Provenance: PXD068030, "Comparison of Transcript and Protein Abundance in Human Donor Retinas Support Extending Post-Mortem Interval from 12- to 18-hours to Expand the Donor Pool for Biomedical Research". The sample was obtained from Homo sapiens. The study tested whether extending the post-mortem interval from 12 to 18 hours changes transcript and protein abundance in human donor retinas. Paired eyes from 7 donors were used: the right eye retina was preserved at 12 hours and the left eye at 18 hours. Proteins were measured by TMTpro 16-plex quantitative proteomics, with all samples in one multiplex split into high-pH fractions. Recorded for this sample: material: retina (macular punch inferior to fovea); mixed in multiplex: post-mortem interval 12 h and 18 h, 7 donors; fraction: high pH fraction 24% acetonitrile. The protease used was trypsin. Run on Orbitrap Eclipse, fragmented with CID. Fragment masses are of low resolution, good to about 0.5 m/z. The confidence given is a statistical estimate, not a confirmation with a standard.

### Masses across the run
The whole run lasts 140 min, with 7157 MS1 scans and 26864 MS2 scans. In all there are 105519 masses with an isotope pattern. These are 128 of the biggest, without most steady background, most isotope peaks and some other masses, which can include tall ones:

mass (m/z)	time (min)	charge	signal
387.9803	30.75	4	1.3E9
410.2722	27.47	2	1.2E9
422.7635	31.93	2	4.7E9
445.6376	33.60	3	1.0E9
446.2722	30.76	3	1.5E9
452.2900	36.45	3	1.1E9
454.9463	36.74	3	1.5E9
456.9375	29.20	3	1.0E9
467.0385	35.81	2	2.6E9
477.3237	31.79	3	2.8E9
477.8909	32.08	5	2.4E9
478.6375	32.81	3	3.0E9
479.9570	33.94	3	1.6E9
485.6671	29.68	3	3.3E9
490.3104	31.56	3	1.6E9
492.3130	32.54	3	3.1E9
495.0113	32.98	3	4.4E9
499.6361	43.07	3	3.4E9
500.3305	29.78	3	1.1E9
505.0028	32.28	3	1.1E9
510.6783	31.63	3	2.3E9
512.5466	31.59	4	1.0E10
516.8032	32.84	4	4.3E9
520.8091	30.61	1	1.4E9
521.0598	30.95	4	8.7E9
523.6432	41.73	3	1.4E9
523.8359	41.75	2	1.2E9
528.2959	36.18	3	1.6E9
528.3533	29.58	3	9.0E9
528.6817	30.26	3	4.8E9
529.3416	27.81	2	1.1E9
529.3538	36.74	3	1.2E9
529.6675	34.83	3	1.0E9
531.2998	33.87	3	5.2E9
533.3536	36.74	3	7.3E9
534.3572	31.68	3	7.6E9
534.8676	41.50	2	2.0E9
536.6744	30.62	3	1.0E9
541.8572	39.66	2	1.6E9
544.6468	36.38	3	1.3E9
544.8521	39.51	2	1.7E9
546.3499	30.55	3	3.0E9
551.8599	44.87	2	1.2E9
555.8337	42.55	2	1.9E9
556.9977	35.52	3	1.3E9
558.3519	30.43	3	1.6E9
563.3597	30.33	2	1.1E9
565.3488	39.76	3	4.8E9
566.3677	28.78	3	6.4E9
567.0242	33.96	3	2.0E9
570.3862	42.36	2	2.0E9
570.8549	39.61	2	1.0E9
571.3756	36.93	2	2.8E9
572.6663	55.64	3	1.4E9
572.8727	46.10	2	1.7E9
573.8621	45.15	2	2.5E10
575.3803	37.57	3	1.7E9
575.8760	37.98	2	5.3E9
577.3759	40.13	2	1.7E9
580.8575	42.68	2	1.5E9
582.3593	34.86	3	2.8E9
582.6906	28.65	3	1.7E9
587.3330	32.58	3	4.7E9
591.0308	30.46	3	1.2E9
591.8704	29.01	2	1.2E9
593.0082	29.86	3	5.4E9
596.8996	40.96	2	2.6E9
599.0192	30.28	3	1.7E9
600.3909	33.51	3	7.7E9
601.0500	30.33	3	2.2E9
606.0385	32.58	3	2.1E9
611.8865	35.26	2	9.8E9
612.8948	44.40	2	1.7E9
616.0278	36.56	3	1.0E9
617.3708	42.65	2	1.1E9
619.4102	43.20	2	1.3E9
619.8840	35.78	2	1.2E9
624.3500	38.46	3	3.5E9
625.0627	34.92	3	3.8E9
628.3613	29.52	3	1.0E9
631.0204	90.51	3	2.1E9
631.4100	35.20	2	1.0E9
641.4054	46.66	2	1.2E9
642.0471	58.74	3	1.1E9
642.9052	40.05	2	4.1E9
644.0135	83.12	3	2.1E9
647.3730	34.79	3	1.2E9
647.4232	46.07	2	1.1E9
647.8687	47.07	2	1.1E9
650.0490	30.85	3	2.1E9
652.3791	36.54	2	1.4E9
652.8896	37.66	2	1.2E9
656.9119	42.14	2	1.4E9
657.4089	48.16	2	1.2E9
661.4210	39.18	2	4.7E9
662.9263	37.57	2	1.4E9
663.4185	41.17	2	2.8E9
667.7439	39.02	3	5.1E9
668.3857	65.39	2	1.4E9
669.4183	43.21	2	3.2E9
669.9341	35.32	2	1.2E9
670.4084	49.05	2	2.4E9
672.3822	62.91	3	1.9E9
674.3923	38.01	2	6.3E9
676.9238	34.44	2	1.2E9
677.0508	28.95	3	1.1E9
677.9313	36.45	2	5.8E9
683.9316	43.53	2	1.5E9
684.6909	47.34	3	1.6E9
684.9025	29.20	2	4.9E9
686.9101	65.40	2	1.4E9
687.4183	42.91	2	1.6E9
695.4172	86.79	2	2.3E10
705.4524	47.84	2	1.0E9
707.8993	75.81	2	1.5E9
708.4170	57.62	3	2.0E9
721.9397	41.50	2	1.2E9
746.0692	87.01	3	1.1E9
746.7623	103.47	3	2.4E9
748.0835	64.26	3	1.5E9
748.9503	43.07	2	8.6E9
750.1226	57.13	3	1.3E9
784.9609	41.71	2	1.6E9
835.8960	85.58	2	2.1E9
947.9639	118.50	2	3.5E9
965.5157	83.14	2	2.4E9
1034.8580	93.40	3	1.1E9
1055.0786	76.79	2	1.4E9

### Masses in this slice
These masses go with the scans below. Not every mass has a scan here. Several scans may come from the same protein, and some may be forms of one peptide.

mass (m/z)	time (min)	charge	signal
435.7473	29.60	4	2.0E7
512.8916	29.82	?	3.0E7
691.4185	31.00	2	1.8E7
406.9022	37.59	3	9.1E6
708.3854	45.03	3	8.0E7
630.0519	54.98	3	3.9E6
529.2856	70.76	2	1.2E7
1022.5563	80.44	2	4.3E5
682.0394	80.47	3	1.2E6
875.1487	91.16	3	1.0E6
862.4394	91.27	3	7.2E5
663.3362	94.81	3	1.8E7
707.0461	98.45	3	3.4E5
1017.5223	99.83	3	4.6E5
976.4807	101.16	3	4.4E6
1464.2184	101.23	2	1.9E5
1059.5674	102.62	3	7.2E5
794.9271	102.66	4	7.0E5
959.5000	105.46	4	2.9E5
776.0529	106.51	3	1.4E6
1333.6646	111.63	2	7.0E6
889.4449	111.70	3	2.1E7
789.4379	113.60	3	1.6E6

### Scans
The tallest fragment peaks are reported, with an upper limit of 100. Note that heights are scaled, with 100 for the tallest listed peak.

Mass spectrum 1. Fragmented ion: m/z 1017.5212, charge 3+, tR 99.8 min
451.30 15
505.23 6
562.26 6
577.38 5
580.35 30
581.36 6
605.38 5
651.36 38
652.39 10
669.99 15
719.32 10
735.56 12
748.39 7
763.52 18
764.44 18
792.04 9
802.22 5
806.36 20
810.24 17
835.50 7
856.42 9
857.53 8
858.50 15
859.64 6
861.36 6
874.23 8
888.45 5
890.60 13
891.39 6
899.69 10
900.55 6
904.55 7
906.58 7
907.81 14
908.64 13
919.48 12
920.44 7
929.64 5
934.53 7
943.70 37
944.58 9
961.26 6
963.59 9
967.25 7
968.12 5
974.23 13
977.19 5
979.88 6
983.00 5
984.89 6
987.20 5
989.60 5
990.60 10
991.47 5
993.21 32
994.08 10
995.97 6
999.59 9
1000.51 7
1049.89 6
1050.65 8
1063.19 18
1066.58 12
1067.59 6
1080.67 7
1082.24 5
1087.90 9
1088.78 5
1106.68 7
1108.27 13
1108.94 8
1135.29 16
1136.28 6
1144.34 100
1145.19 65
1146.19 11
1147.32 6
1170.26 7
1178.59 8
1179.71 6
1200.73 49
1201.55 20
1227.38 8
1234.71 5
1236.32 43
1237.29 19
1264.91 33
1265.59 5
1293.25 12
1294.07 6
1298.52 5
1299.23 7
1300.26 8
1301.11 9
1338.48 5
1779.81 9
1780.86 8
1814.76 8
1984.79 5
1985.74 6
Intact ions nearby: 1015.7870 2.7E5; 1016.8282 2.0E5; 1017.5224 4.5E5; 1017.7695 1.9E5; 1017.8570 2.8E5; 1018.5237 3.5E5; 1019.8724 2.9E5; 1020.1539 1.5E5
Interpretation: [+304.2071]-SIPDYDFESDEIVAVC[+57.0215]AAIAEK[+304.2071], probability 99%
Source protein: Tetratricopeptide repeat protein 33 (TTC33, Q6PID6)
Ions assigned:
451.30 y1
505.23 b2
562.26 y2-H2O
580.35 y2
581.36 y2 isotope
651.36 y3
652.39 y3 isotope
764.44 y4
835.50 y5
858.50 b12²⁺
888.45 y6-H2O
890.60 y14²⁺
906.58 y6
907.81 b13²⁺
934.53 b14-H2O²⁺
943.70 b14²⁺
993.21 b15²⁺
1066.58 y7
1067.59 y7 isotope
1135.29 b18-H2O²⁺
1144.34 b18²⁺
1200.73 b19²⁺
1236.32 b20²⁺
1301.11 b21²⁺
1779.81 y14
1780.86 y14 isotope
1814.76 b13

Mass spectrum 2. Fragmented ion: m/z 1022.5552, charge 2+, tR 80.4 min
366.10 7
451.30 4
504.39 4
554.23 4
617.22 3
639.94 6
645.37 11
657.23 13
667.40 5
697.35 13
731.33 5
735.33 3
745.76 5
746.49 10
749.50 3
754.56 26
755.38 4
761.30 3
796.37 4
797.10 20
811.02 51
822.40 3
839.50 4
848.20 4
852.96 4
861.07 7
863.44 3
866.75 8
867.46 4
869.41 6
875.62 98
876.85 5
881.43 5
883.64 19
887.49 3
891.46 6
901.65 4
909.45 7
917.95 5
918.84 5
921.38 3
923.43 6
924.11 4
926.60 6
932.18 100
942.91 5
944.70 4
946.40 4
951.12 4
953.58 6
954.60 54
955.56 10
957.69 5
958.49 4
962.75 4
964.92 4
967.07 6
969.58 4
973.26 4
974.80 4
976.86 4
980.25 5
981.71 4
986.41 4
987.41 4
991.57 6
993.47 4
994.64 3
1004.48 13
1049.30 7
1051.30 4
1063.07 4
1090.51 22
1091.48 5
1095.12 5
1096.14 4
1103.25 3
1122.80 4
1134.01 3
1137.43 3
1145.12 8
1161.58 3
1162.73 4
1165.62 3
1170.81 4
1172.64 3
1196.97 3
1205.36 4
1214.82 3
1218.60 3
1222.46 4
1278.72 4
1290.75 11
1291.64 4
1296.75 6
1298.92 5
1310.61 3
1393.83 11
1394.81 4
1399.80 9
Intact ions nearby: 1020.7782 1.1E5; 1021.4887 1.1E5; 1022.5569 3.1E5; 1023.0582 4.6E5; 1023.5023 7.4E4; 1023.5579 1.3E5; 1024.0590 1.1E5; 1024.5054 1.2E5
Interpretation: [+304.2071]-NIITHAPNLDNIELY, probability 99%
Source protein: Protein NDRG2 (NDRG2, Q9UN36)
Ions assigned:
504.39 a2
645.37 b3
697.35 b10²⁺
746.49 b4
754.56 b11²⁺
811.02 b12²⁺
866.75 b5-NH3 or b13-H2O²⁺
875.62 b13²⁺
883.64 b5
926.60 a6
932.18 b14²⁺
954.60 b6
955.56 b6 isotope
993.47 y8
994.64 y8 isotope
1090.51 y9
1091.48 y9 isotope
1161.58 y10
1165.62 b8
1278.72 b9
1393.83 b10
1394.81 b10 isotope
1399.80 y12

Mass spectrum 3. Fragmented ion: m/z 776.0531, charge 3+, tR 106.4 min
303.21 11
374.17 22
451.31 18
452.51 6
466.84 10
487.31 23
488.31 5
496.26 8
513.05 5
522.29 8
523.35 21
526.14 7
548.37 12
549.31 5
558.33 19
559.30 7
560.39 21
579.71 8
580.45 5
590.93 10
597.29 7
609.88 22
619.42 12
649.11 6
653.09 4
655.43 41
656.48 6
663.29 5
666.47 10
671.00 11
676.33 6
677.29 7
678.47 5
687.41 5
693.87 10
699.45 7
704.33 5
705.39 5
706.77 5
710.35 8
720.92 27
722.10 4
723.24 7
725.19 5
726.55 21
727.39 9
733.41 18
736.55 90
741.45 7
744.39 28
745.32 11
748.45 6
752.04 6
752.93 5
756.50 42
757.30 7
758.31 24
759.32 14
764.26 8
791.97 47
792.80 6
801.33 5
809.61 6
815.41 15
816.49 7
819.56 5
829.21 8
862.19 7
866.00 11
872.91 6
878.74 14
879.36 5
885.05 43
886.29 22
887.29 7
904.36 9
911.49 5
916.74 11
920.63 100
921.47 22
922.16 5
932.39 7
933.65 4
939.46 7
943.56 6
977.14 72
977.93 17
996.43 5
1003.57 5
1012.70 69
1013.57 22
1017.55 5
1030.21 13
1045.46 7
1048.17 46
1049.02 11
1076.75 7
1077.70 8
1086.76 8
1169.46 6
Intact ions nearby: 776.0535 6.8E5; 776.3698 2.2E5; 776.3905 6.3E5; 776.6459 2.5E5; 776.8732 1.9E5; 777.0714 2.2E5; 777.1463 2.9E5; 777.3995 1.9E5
Interpretation: [+304.2071]-AQEAAEFEEMAAWALAAGR, probability 90%
Source protein: Paraneoplastic antigen-like protein 8A (PNMA8A, Q86V59)
Ions assigned:
303.21 y3
374.17 y4
487.31 y5
488.31 y5 isotope
558.33 y6
559.30 y6 isotope
655.43 b9²⁺
704.33 b4
720.92 b10²⁺
744.39 y7
745.32 y7 isotope
756.50 b11²⁺
791.97 b12²⁺
815.41 y8
816.49 y8 isotope
885.05 b13²⁺
904.36 b6
920.63 b14²⁺
977.14 b15²⁺
1012.70 b16²⁺
1017.55 y10
1048.17 b17²⁺

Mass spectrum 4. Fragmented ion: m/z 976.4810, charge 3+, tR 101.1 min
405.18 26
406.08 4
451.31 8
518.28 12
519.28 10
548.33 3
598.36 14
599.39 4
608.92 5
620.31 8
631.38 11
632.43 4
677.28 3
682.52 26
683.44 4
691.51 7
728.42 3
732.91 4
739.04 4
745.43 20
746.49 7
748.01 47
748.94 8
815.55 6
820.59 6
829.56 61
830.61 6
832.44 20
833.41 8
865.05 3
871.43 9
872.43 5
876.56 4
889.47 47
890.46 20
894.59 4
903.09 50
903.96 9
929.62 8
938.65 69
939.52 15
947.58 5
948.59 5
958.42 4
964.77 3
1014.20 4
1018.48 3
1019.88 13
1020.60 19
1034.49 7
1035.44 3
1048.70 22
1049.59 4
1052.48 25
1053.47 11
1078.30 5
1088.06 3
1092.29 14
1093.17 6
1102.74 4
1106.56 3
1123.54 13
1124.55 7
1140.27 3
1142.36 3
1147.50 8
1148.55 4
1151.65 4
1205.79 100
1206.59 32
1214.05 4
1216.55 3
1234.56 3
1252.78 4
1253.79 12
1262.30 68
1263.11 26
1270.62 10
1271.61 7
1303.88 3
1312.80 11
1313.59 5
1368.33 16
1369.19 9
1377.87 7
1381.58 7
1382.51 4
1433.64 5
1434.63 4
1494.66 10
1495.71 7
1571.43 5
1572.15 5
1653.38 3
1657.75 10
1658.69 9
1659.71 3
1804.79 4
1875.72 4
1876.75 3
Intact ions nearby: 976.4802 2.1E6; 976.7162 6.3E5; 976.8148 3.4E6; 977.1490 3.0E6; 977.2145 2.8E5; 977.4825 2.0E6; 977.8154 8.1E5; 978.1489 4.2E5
Interpretation: [+304.2071]-DVTGPDEESFLYFAYGSNLLTER, probability 99%
Source protein: Gamma-glutamylcyclotransferase (GGCT, O75223)
Ions assigned:
405.18 y3
406.08 y3 isotope
518.28 y4
620.31 b3
631.38 y5
632.43 y5 isotope
677.28 b4
728.42 y6-NH3
745.43 y6
746.49 y6 isotope
748.01 b11²⁺
829.56 b12²⁺
832.44 y7
833.41 y7 isotope
871.43 b6-H2O or y8-H2O
889.47 y8 or b6
903.09 b13²⁺
938.65 b14²⁺
1018.48 b7
1019.88 b15²⁺ or y17²⁺
1034.49 y9-H2O
1035.44 y9-H2O isotope
1048.70 b16²⁺
1052.48 y9
1053.47 y9 isotope
1092.29 b17²⁺
1106.56 y10-NH3
1123.54 y10
1124.55 y10 isotope
1147.50 b8
1148.55 b8 isotope
1205.79 b19²⁺
1216.55 b9-H2O
1234.56 b9
1262.30 b20²⁺
1270.62 y11
1271.61 y11 isotope
1312.80 b21²⁺
1368.33 b22-H2O²⁺
1381.58 b10
1382.51 b10 isotope
1433.64 y12
1434.63 y12 isotope
1494.66 b11
1495.71 b11 isotope
1657.75 b12
1658.69 b12 isotope
1804.79 b13

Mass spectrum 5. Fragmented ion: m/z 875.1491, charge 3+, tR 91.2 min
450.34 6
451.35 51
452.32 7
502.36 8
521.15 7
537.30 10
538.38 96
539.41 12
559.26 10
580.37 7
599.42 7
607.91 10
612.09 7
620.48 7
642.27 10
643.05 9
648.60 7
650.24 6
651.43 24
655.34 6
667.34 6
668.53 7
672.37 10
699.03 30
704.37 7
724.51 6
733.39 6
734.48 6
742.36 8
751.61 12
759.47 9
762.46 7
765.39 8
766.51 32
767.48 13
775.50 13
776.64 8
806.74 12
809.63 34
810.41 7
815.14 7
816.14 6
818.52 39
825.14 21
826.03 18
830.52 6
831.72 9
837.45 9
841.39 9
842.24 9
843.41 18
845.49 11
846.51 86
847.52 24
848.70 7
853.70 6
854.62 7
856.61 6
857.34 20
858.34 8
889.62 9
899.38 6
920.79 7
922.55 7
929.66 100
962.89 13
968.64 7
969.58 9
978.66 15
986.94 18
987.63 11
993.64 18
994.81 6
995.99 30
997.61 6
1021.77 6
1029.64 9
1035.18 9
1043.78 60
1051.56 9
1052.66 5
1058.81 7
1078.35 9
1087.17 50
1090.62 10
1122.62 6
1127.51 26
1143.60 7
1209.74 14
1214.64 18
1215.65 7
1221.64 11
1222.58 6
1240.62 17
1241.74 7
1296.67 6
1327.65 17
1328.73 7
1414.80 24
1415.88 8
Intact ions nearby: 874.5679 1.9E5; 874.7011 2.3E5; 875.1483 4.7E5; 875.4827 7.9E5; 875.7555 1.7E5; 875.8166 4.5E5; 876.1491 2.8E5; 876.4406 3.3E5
Interpretation: [+304.2071]-AEDLLPEAASLSENLDISK[+304.2071], probability 98%
Source protein: Bridge-like lipid transfer protein family member 3B (BLTP3B, A0JNW5)
Ions assigned:
451.35 y1
452.32 y1 isotope
538.38 y2
539.41 y2 isotope
607.91 b9²⁺
620.48 b3
651.43 y3
699.03 b11-H2O²⁺
733.39 b4
751.61 b12²⁺
766.51 y4
767.48 y4 isotope
818.52 a5
846.51 b5
847.52 b5 isotope
889.62 y14²⁺
929.66 b15²⁺
986.94 b16²⁺
993.64 y6
994.81 y6 isotope
1043.78 b17²⁺
1087.17 b18²⁺
1122.62 y7
1143.60 b8
1209.74 y8
1214.64 b9
1215.65 b9 isotope
1414.80 b11
1415.88 b11 isotope

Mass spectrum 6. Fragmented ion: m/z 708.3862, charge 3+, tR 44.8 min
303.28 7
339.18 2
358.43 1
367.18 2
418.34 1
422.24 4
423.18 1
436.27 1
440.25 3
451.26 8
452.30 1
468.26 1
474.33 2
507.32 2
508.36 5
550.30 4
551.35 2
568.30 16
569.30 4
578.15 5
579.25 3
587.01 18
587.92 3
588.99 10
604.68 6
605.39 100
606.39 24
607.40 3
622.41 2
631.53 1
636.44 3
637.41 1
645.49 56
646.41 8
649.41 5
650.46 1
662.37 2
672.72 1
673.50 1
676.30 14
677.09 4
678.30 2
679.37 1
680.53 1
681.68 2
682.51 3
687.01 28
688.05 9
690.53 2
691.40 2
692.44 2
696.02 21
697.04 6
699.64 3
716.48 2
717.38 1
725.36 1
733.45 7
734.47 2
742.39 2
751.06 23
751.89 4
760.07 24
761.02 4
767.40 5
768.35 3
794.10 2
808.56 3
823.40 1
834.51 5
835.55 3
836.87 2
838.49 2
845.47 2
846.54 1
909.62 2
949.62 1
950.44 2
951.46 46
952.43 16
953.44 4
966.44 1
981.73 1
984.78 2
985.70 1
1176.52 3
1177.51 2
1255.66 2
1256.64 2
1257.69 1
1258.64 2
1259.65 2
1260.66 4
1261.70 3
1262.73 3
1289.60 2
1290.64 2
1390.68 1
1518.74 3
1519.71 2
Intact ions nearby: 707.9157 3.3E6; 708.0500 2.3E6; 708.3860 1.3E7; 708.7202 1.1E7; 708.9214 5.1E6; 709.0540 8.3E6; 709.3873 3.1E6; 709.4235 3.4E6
Interpretation: [+304.2071]-MADSGGQPQLTQPGK[+304.2071], probability 99%
Source protein: Protein NDRG2 (NDRG2, Q9UN36)
Ions assigned:
303.28 y3²⁺
451.26 y1
452.30 y1 isotope
508.36 y2
587.01 y8²⁺
588.99 b9²⁺
605.39 y3
606.39 y3 isotope
622.41 b3
636.44 b10-H2O²⁺
645.49 b10²⁺
687.01 b11-H2O²⁺
696.02 b11²⁺
716.48 y4-NH3
717.38 y4-NH3 isotope
733.45 y4
734.47 y4 isotope
751.06 b12-H2O²⁺
760.07 b12²⁺
808.56 b13²⁺
834.51 y5
835.55 y5 isotope
951.46 b7
952.43 b7 isotope
1176.52 b9
1177.51 b9 isotope
1289.60 b10
1290.64 b10 isotope
1390.68 b11
1518.74 b12
1519.71 b12 isotope

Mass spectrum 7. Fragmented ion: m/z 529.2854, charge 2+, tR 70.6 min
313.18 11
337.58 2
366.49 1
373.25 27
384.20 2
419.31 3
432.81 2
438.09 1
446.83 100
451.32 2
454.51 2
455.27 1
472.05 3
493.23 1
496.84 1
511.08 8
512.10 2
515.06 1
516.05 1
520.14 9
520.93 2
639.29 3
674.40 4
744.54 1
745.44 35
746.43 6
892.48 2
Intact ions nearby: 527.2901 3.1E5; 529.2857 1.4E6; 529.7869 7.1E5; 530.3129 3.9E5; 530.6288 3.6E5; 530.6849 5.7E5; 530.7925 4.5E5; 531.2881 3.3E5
Interpretation: [+304.2071]-NPSAAFF, probability 99%
Source protein: Gamma-glutamylcyclotransferase (GGCT, O75223)
Ions assigned:
313.18 y2
384.20 y3
419.31 b1
520.14 p-H2O²⁺
639.29 y6
674.40 b4
745.44 b5
746.43 b5 isotope
892.48 b6

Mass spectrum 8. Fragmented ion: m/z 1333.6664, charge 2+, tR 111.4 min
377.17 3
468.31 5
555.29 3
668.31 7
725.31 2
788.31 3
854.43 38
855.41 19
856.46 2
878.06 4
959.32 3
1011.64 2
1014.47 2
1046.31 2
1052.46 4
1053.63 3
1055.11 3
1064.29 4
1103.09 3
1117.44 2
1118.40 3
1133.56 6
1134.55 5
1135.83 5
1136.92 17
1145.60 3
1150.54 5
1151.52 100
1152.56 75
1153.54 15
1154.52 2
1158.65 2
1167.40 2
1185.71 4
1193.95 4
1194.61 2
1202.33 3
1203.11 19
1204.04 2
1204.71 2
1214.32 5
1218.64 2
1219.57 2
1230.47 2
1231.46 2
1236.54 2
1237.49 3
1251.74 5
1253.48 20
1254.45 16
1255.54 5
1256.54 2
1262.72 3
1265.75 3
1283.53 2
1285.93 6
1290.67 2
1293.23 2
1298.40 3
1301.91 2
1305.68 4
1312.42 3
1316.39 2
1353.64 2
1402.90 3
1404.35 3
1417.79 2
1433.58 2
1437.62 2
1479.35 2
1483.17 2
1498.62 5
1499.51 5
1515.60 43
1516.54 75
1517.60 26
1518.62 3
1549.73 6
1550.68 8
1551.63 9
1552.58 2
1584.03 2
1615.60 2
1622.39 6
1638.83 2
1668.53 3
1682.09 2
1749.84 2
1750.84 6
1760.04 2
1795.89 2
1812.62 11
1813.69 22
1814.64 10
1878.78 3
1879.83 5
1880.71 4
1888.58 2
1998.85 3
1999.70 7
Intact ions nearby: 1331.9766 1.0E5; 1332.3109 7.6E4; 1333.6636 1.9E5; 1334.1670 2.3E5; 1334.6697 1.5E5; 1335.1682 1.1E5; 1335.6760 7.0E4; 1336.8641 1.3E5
Interpretation: [+304.2071]-YSIGEPTVPSTLAEEFTYNPF, probability 99%
Source protein: Hydroxyacylglutathione hydrolase, mitochondrial (HAGH, Q16775)
Ions assigned:
377.17 y3
468.31 b1
555.29 b2
668.31 b3
725.31 b4
788.31 y6
854.43 b5
855.41 b5 isotope
1046.31 y8
1052.46 b7
1053.63 b7 isotope
1117.44 y9
1133.56 b8-H2O
1151.52 b8
1152.56 b8 isotope
1230.47 y10
1498.62 y13-NH3
1499.51 y13-NH3 isotope
1515.60 y13
1549.73 b12
1749.84 b14
1812.62 y16
1878.78 b15
1998.85 y18

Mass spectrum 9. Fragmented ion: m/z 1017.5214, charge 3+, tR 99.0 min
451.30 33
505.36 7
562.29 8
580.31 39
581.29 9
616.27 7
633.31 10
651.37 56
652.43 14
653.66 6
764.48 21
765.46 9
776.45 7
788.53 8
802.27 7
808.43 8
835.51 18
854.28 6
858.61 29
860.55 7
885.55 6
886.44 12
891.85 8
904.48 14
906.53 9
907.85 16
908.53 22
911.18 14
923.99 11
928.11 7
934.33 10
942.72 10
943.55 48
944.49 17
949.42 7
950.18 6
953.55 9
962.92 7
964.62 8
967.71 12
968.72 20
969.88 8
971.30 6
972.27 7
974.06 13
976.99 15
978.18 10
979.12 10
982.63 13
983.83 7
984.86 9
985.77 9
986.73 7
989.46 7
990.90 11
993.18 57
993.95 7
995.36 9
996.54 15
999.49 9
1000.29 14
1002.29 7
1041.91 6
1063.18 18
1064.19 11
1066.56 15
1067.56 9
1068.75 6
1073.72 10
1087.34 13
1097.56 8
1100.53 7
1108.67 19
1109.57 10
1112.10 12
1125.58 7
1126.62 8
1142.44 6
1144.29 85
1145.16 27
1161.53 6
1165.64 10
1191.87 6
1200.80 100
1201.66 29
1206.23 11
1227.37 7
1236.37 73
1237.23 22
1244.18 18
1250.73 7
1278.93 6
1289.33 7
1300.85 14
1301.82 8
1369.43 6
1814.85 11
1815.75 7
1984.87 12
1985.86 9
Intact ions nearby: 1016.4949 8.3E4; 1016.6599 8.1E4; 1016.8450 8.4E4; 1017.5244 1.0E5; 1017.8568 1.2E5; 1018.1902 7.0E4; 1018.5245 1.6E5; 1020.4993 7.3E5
The same precursor as scan 1. Shared peaks include scan 1's b21²⁺, y1, y2, y3, y4, y5, y6 and y7.
Interpretation: [+304.2071]-SIPDYDFESDEIVAVC[+57.0215]AAIAEK[+304.2071], probability 99%
Source protein: Tetratricopeptide repeat protein 33 (TTC33, Q6PID6)
Ions assigned:
451.30 y1
505.36 b2
562.29 y2-H2O
580.31 y2
581.29 y2 isotope
633.31 y3-H2O
651.37 y3
652.43 y3 isotope
764.48 y4
765.46 y4 isotope
835.51 y5
858.61 b12²⁺
906.53 y6
907.85 b13²⁺
943.55 b14²⁺
993.18 b15²⁺
995.36 b6
1066.56 y7
1067.56 y7 isotope
1108.67 b17²⁺
1142.44 b7
1144.29 b18²⁺
1165.64 y8
1200.80 b19²⁺
1236.37 b20²⁺
1300.85 b21²⁺
1814.85 b13
1815.75 b13 isotope
1984.87 b15
1985.86 b15 isotope

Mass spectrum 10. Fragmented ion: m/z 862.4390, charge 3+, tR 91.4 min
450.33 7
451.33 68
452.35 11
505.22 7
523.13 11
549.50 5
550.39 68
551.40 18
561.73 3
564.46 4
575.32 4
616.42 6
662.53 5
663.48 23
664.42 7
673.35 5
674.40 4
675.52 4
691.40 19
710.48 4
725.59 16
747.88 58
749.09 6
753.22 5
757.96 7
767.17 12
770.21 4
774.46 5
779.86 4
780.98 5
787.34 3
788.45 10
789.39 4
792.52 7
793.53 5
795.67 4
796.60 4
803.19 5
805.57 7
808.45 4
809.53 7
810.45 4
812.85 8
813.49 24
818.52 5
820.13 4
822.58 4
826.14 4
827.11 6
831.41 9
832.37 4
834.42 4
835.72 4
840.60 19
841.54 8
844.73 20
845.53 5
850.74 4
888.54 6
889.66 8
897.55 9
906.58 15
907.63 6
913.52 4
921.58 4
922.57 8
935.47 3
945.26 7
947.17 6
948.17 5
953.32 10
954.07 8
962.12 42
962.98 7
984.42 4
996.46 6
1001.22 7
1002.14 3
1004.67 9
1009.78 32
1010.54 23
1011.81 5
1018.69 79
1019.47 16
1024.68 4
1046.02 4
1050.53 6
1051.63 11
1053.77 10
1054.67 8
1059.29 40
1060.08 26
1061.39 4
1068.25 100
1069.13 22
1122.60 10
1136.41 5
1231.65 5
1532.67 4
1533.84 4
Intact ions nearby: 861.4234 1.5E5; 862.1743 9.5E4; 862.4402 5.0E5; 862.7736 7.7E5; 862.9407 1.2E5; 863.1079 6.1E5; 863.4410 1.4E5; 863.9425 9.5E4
Interpretation: AAHVFFTDSC[+57.0215]PDALFNELVK[+304.2071], probability 99%
Source protein: Syntaxin-binding protein 1 (STXBP1, P61764)
Ions assigned:
451.33 y1
452.35 y1 isotope
550.39 y2
551.40 y2 isotope
663.48 y3
664.42 y3 isotope
673.35 b6
710.48 b13²⁺
725.59 y10²⁺
767.17 b14²⁺
792.52 y4
805.57 y11²⁺
831.41 b15-H2O²⁺
897.55 b16²⁺ or y13-H2O²⁺
906.58 y5
907.63 y5 isotope
962.12 b17²⁺
1018.69 b18²⁺
1053.77 y6
1054.67 y6 isotope
1059.29 b19-H2O²⁺
1068.25 b19²⁺
1136.41 b10
1532.67 b14
1533.84 b14 isotope

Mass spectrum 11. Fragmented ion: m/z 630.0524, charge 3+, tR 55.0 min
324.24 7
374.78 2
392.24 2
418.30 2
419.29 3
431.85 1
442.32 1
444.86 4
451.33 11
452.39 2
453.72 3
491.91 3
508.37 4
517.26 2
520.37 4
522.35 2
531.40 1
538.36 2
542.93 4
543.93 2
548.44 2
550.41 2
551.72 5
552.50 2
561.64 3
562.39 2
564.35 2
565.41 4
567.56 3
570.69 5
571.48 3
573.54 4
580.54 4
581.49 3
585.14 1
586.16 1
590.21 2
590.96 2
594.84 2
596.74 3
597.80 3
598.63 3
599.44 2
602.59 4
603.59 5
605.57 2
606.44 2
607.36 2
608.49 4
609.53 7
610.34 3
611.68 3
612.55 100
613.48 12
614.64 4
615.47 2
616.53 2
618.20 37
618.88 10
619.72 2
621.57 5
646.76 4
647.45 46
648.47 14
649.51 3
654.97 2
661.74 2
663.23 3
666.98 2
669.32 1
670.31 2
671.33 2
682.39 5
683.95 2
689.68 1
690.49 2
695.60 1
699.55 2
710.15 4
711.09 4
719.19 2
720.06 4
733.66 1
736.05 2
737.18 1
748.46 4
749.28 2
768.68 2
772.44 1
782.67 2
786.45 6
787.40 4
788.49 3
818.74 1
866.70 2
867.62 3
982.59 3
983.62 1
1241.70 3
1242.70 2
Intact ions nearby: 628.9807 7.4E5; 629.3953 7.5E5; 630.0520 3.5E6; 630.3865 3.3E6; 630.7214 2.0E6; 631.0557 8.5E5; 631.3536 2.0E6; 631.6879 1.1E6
Interpretation: [+304.2071]-SPPLSPVGTTPVK[+304.2071], probability 99%
Source protein: Ashwin (C2orf49, Q9BVC5)
Ions assigned:
451.33 y1
452.39 y1 isotope
612.55 b10-H2O²⁺
647.45 y3
648.47 y3 isotope
699.55 b4
748.46 y4
749.28 y4 isotope
786.45 b5
787.40 b5 isotope
982.59 b7
983.62 b7 isotope
1241.70 b10
1242.70 b10 isotope

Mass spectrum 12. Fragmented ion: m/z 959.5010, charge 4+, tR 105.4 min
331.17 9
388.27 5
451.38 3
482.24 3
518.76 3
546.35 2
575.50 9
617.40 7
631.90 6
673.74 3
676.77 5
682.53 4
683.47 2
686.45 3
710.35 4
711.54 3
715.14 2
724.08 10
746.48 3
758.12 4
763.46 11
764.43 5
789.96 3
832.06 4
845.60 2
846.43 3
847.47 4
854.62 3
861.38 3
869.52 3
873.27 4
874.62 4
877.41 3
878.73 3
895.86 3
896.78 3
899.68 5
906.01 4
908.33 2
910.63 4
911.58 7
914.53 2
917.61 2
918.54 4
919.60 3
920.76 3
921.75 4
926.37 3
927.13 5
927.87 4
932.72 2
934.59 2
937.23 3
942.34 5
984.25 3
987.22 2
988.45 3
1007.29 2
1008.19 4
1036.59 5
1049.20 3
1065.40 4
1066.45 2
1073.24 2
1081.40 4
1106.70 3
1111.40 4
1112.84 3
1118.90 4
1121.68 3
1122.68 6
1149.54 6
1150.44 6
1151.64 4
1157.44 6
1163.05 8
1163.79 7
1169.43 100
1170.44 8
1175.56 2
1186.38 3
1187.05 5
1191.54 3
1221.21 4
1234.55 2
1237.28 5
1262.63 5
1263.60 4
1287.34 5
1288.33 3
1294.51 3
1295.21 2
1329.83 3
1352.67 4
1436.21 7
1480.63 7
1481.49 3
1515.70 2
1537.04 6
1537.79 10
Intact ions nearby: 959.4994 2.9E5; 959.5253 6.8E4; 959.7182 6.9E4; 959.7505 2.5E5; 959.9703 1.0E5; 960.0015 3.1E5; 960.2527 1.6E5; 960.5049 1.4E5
Interpretation: [+304.2071]-SSSQQDVILTTQDIFEDDIFATEAIK[+304.2071]PSQ, probability 90%
Source protein: WASH complex subunit 2C (WASHC2C, Q9Y4E1)
Ions assigned:
331.17 y3
575.50 b8²⁺
724.08 b11-H2O²⁺
763.46 y4
764.43 y4 isotope
1036.59 b7
1149.54 b8
1262.63 b9
1263.60 b9 isotope

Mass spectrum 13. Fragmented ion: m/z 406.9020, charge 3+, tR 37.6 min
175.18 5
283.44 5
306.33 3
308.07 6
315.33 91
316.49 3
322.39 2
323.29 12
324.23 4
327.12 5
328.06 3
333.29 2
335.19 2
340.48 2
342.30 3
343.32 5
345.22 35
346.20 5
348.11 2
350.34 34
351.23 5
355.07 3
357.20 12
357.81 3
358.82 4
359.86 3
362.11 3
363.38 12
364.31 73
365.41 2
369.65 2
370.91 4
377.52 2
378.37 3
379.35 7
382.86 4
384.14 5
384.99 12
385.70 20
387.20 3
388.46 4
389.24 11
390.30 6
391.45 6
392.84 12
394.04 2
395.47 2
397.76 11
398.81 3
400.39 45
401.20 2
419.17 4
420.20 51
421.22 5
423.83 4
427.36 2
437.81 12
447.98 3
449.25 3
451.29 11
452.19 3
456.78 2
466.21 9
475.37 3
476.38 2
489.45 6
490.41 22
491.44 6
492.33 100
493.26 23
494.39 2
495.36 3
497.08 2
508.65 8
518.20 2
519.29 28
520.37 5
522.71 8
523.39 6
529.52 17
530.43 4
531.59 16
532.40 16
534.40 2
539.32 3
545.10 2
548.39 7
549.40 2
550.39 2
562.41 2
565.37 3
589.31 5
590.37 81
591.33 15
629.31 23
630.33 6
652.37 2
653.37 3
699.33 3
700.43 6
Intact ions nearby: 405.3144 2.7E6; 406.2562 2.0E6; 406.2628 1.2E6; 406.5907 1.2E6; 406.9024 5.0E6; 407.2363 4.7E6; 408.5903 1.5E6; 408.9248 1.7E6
Interpretation: [+304.2071]-DVAHFGIR, probability 99%
Source protein: Retinol dehydrogenase 5 (RDH5, Q92781)
Ions assigned:
175.18 y1
315.33 y5²⁺
345.22 y3
364.31 b4²⁺
400.39 y7²⁺
420.20 b1
421.22 b1 isotope
437.81 b5²⁺
466.21 b6²⁺
492.33 y4
493.26 y4 isotope
519.29 b2
520.37 b2 isotope
522.71 b7²⁺
590.37 b3
591.33 b3 isotope
629.31 y5
630.33 y5 isotope
700.43 y6

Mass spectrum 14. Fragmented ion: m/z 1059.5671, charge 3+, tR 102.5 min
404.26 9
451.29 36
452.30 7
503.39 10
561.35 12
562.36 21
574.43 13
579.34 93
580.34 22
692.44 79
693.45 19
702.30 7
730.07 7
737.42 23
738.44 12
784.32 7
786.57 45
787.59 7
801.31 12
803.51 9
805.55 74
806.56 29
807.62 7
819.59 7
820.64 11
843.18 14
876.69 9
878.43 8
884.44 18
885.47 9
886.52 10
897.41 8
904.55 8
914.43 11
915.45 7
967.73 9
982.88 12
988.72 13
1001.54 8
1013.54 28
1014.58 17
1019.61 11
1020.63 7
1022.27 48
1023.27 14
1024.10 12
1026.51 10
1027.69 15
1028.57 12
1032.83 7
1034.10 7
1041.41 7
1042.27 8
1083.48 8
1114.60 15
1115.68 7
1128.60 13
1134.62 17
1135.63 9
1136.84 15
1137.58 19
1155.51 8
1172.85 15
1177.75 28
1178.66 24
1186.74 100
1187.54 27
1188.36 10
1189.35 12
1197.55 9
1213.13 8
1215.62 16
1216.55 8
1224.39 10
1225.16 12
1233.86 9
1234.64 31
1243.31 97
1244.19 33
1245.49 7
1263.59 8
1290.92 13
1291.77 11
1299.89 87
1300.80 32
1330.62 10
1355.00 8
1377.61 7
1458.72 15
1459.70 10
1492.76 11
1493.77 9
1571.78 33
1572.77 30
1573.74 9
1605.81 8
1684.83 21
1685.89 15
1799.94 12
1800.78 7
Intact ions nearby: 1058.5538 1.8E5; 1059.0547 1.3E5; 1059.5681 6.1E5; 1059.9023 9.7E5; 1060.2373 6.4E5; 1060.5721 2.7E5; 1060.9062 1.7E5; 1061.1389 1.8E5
Interpretation: [+304.2071]-VVAYFETTDQILDNEDDVLIQK[+304.2071], probability 99%
Source protein: DENN domain-containing protein 5B (DENND5B, Q6ZUT9)
Ions assigned:
404.26 b1
451.29 y1
452.30 y1 isotope
503.39 b2
561.35 y2-H2O
562.36 y2-NH3
574.43 b3
579.34 y2
580.34 y2 isotope
692.44 y3
693.45 y3 isotope
737.42 b4
738.44 b4 isotope
786.57 b11²⁺
803.51 y11²⁺
805.55 y4
806.56 y4 isotope
843.18 b12²⁺
884.44 b5
885.47 b5 isotope
904.55 y5
1013.54 b6
1014.58 b6 isotope
1019.61 y6
1020.63 y6 isotope
1022.27 b15²⁺
1114.60 b7
1115.68 b7 isotope
1134.62 y7
1135.63 y7 isotope
1177.75 b18-H2O²⁺
1186.74 b18²⁺
1197.55 b8-H2O
1215.62 b8
1216.55 b8 isotope
1243.31 b19²⁺
1263.59 y8
1299.89 b20²⁺
1330.62 b9
1377.61 y9
1458.72 b10
1459.70 b10 isotope
1492.76 y10
1493.77 y10 isotope
1571.78 b11
1572.77 b11 isotope
1605.81 y11
1684.83 b12
1685.89 b12 isotope
1799.94 b13
1800.78 b13 isotope

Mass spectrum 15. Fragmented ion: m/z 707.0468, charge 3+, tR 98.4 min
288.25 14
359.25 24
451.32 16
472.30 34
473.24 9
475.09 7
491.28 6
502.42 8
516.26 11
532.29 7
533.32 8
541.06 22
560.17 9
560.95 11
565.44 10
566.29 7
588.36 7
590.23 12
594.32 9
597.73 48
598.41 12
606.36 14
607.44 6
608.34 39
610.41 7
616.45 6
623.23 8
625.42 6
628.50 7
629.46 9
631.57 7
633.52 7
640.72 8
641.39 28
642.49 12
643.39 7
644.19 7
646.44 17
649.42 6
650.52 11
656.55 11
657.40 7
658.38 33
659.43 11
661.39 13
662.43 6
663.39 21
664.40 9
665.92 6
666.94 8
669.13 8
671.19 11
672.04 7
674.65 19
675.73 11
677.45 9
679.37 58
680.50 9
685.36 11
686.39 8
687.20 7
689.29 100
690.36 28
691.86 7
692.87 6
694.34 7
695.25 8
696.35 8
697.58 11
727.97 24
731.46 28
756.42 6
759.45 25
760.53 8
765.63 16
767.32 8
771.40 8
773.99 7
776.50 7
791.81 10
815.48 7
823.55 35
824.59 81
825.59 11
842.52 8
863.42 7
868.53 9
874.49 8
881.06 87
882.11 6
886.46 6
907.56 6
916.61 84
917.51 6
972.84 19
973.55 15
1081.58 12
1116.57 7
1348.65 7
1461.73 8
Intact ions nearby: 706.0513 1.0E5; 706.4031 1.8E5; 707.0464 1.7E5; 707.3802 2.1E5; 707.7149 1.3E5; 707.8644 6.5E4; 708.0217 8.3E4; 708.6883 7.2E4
Interpretation: [+304.2071]-EVLLDEDDDLWIALR, probability 90%
Source protein: Syntaxin-binding protein 1 (STXBP1, P61764)
Ions assigned:
288.25 y2
359.25 y3
472.30 y4
473.24 y4 isotope
533.32 b2
608.34 b8-H2O²⁺
623.23 y10²⁺
641.39 y5-NH3
642.49 y5-NH3 isotope
646.44 b3
658.38 y5
659.43 y5 isotope
665.92 b9-H2O²⁺
731.46 b10²⁺ or a4
759.45 b4
760.53 b4 isotope
771.40 y6
815.48 b11-H2O²⁺
824.59 b11²⁺
868.53 y7-H2O
874.49 b5
881.06 b12²⁺
886.46 y7
907.56 b13-H2O²⁺
916.61 b13²⁺
1116.57 y9
1348.65 b9
1461.73 b10

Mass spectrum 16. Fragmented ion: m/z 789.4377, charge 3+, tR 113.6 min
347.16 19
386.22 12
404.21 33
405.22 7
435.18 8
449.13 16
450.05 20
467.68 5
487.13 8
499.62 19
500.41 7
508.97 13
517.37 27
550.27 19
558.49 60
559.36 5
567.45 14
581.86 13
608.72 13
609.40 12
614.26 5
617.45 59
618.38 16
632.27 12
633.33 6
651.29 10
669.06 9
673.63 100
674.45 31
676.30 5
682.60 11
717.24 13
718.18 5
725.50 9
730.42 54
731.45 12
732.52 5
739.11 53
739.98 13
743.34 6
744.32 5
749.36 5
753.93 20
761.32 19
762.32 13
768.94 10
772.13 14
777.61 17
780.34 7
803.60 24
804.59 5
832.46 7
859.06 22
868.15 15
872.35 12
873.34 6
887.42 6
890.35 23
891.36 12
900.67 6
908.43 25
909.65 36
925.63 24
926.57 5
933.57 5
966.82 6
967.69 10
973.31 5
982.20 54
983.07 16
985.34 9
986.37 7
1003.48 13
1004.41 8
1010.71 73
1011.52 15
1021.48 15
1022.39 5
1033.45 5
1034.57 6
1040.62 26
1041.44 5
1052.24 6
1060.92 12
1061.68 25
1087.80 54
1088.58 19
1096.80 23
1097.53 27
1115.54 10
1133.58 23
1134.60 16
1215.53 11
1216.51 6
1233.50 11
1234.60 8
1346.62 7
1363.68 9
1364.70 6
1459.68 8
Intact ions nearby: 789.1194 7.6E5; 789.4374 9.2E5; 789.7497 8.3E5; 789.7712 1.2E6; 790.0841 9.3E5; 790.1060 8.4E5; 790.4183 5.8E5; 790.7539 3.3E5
Interpretation: [+304.2071]-LVTLTTTVTELEEDLGTAR, probability 99%
Source protein: Liprin-alpha-4 (PPFIA4, O75335)
Ions assigned:
347.16 y3
386.22 y4-H2O
404.21 y4
405.22 y4 isotope
517.37 y5 or b2
614.26 y6-H2O
617.45 y11²⁺
632.27 y6
633.33 y6 isotope
673.63 b10-H2O²⁺
682.60 b10²⁺
717.24 y13²⁺
739.11 b11²⁺
743.34 y7-H2O
761.32 y7
803.60 b12²⁺
832.46 b5
859.06 b13-H2O²⁺
868.15 b13²⁺
872.35 y8-H2O
890.35 y8
891.36 y8 isotope
925.63 y17²⁺ or b14²⁺
933.57 b6
982.20 b15²⁺
1003.48 y9
1004.41 y9 isotope
1010.71 b16²⁺
1034.57 b7
1052.24 b17-H2O²⁺
1060.92 b17²⁺
1087.80 b18-H2O²⁺
1096.80 b18²⁺
1115.54 y10-NH3 or b8-H2O
1133.58 b8
1134.60 b8 isotope
1233.50 y11
1363.68 b10
1364.70 b10 isotope

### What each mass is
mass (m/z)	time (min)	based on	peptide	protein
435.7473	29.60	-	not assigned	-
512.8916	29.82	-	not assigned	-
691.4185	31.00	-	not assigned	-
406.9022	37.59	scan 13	[+304.2071]-DVAHFGIR	RDH5
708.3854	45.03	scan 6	[+304.2071]-MADSGGQPQLTQPGK[+304.2071]	NDRG2
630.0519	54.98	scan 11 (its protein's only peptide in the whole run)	[+304.2071]-SPPLSPVGTTPVK[+304.2071]	C2orf49 (rests on one peptide)
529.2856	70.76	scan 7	[+304.2071]-NPSAAFF	GGCT
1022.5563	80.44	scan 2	[+304.2071]-NIITHAPNLDNIELY	NDRG2
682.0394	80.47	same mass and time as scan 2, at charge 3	[+304.2071]-NIITHAPNLDNIELY	NDRG2
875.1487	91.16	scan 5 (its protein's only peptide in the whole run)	[+304.2071]-AEDLLPEAASLSENLDISK[+304.2071]	BLTP3B (rests on one peptide)
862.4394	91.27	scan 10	AAHVFFTDSC[+57.0215]PDALFNELVK[+304.2071]	STXBP1
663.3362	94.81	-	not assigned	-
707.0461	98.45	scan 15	[+304.2071]-EVLLDEDDDLWIALR	STXBP1
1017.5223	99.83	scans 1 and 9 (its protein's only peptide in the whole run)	[+304.2071]-SIPDYDFESDEIVAVC[+57.0215]AAIAEK[+304.2071]	TTC33 (rests on one peptide)
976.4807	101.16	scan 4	[+304.2071]-DVTGPDEESFLYFAYGSNLLTER	GGCT
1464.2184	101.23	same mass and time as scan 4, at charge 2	[+304.2071]-DVTGPDEESFLYFAYGSNLLTER	GGCT
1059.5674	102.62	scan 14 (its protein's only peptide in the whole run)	[+304.2071]-VVAYFETTDQILDNEDDVLIQK[+304.2071]	DENND5B (rests on one peptide)
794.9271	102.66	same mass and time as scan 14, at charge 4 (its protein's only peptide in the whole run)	[+304.2071]-VVAYFETTDQILDNEDDVLIQK[+304.2071]	DENND5B (rests on one peptide)
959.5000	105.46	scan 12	[+304.2071]-SSSQQDVILTTQDIFEDDIFATEAIK[+304.2071]PSQ	WASHC2C
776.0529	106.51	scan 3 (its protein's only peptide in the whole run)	[+304.2071]-AQEAAEFEEMAAWALAAGR	PNMA8A (rests on one peptide)
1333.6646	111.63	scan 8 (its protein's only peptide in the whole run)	[+304.2071]-YSIGEPTVPSTLAEEFTYNPF	HAGH (rests on one peptide)
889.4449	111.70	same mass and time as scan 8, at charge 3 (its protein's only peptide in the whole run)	[+304.2071]-YSIGEPTVPSTLAEEFTYNPF	HAGH (rests on one peptide)
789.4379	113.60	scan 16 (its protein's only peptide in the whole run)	[+304.2071]-LVTLTTTVTELEEDLGTAR	PPFIA4 (rests on one peptide)

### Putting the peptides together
- Scans 2 and 6: 2 peptides of Protein NDRG2 (NDRG2, Q9UN36). These scans cover residues 219-233 and 288-302 of its 371 residues.
- Scans 4 and 7: 2 peptides of Gamma-glutamylcyclotransferase (GGCT, O75223). These scans cover residues 8-30 and 35-41 of its 188 residues.
- Scans 10 and 15: 2 peptides of Syntaxin-binding protein 1 (STXBP1, P61764). These scans cover residues 101-120 and 278-292 of its 594 residues.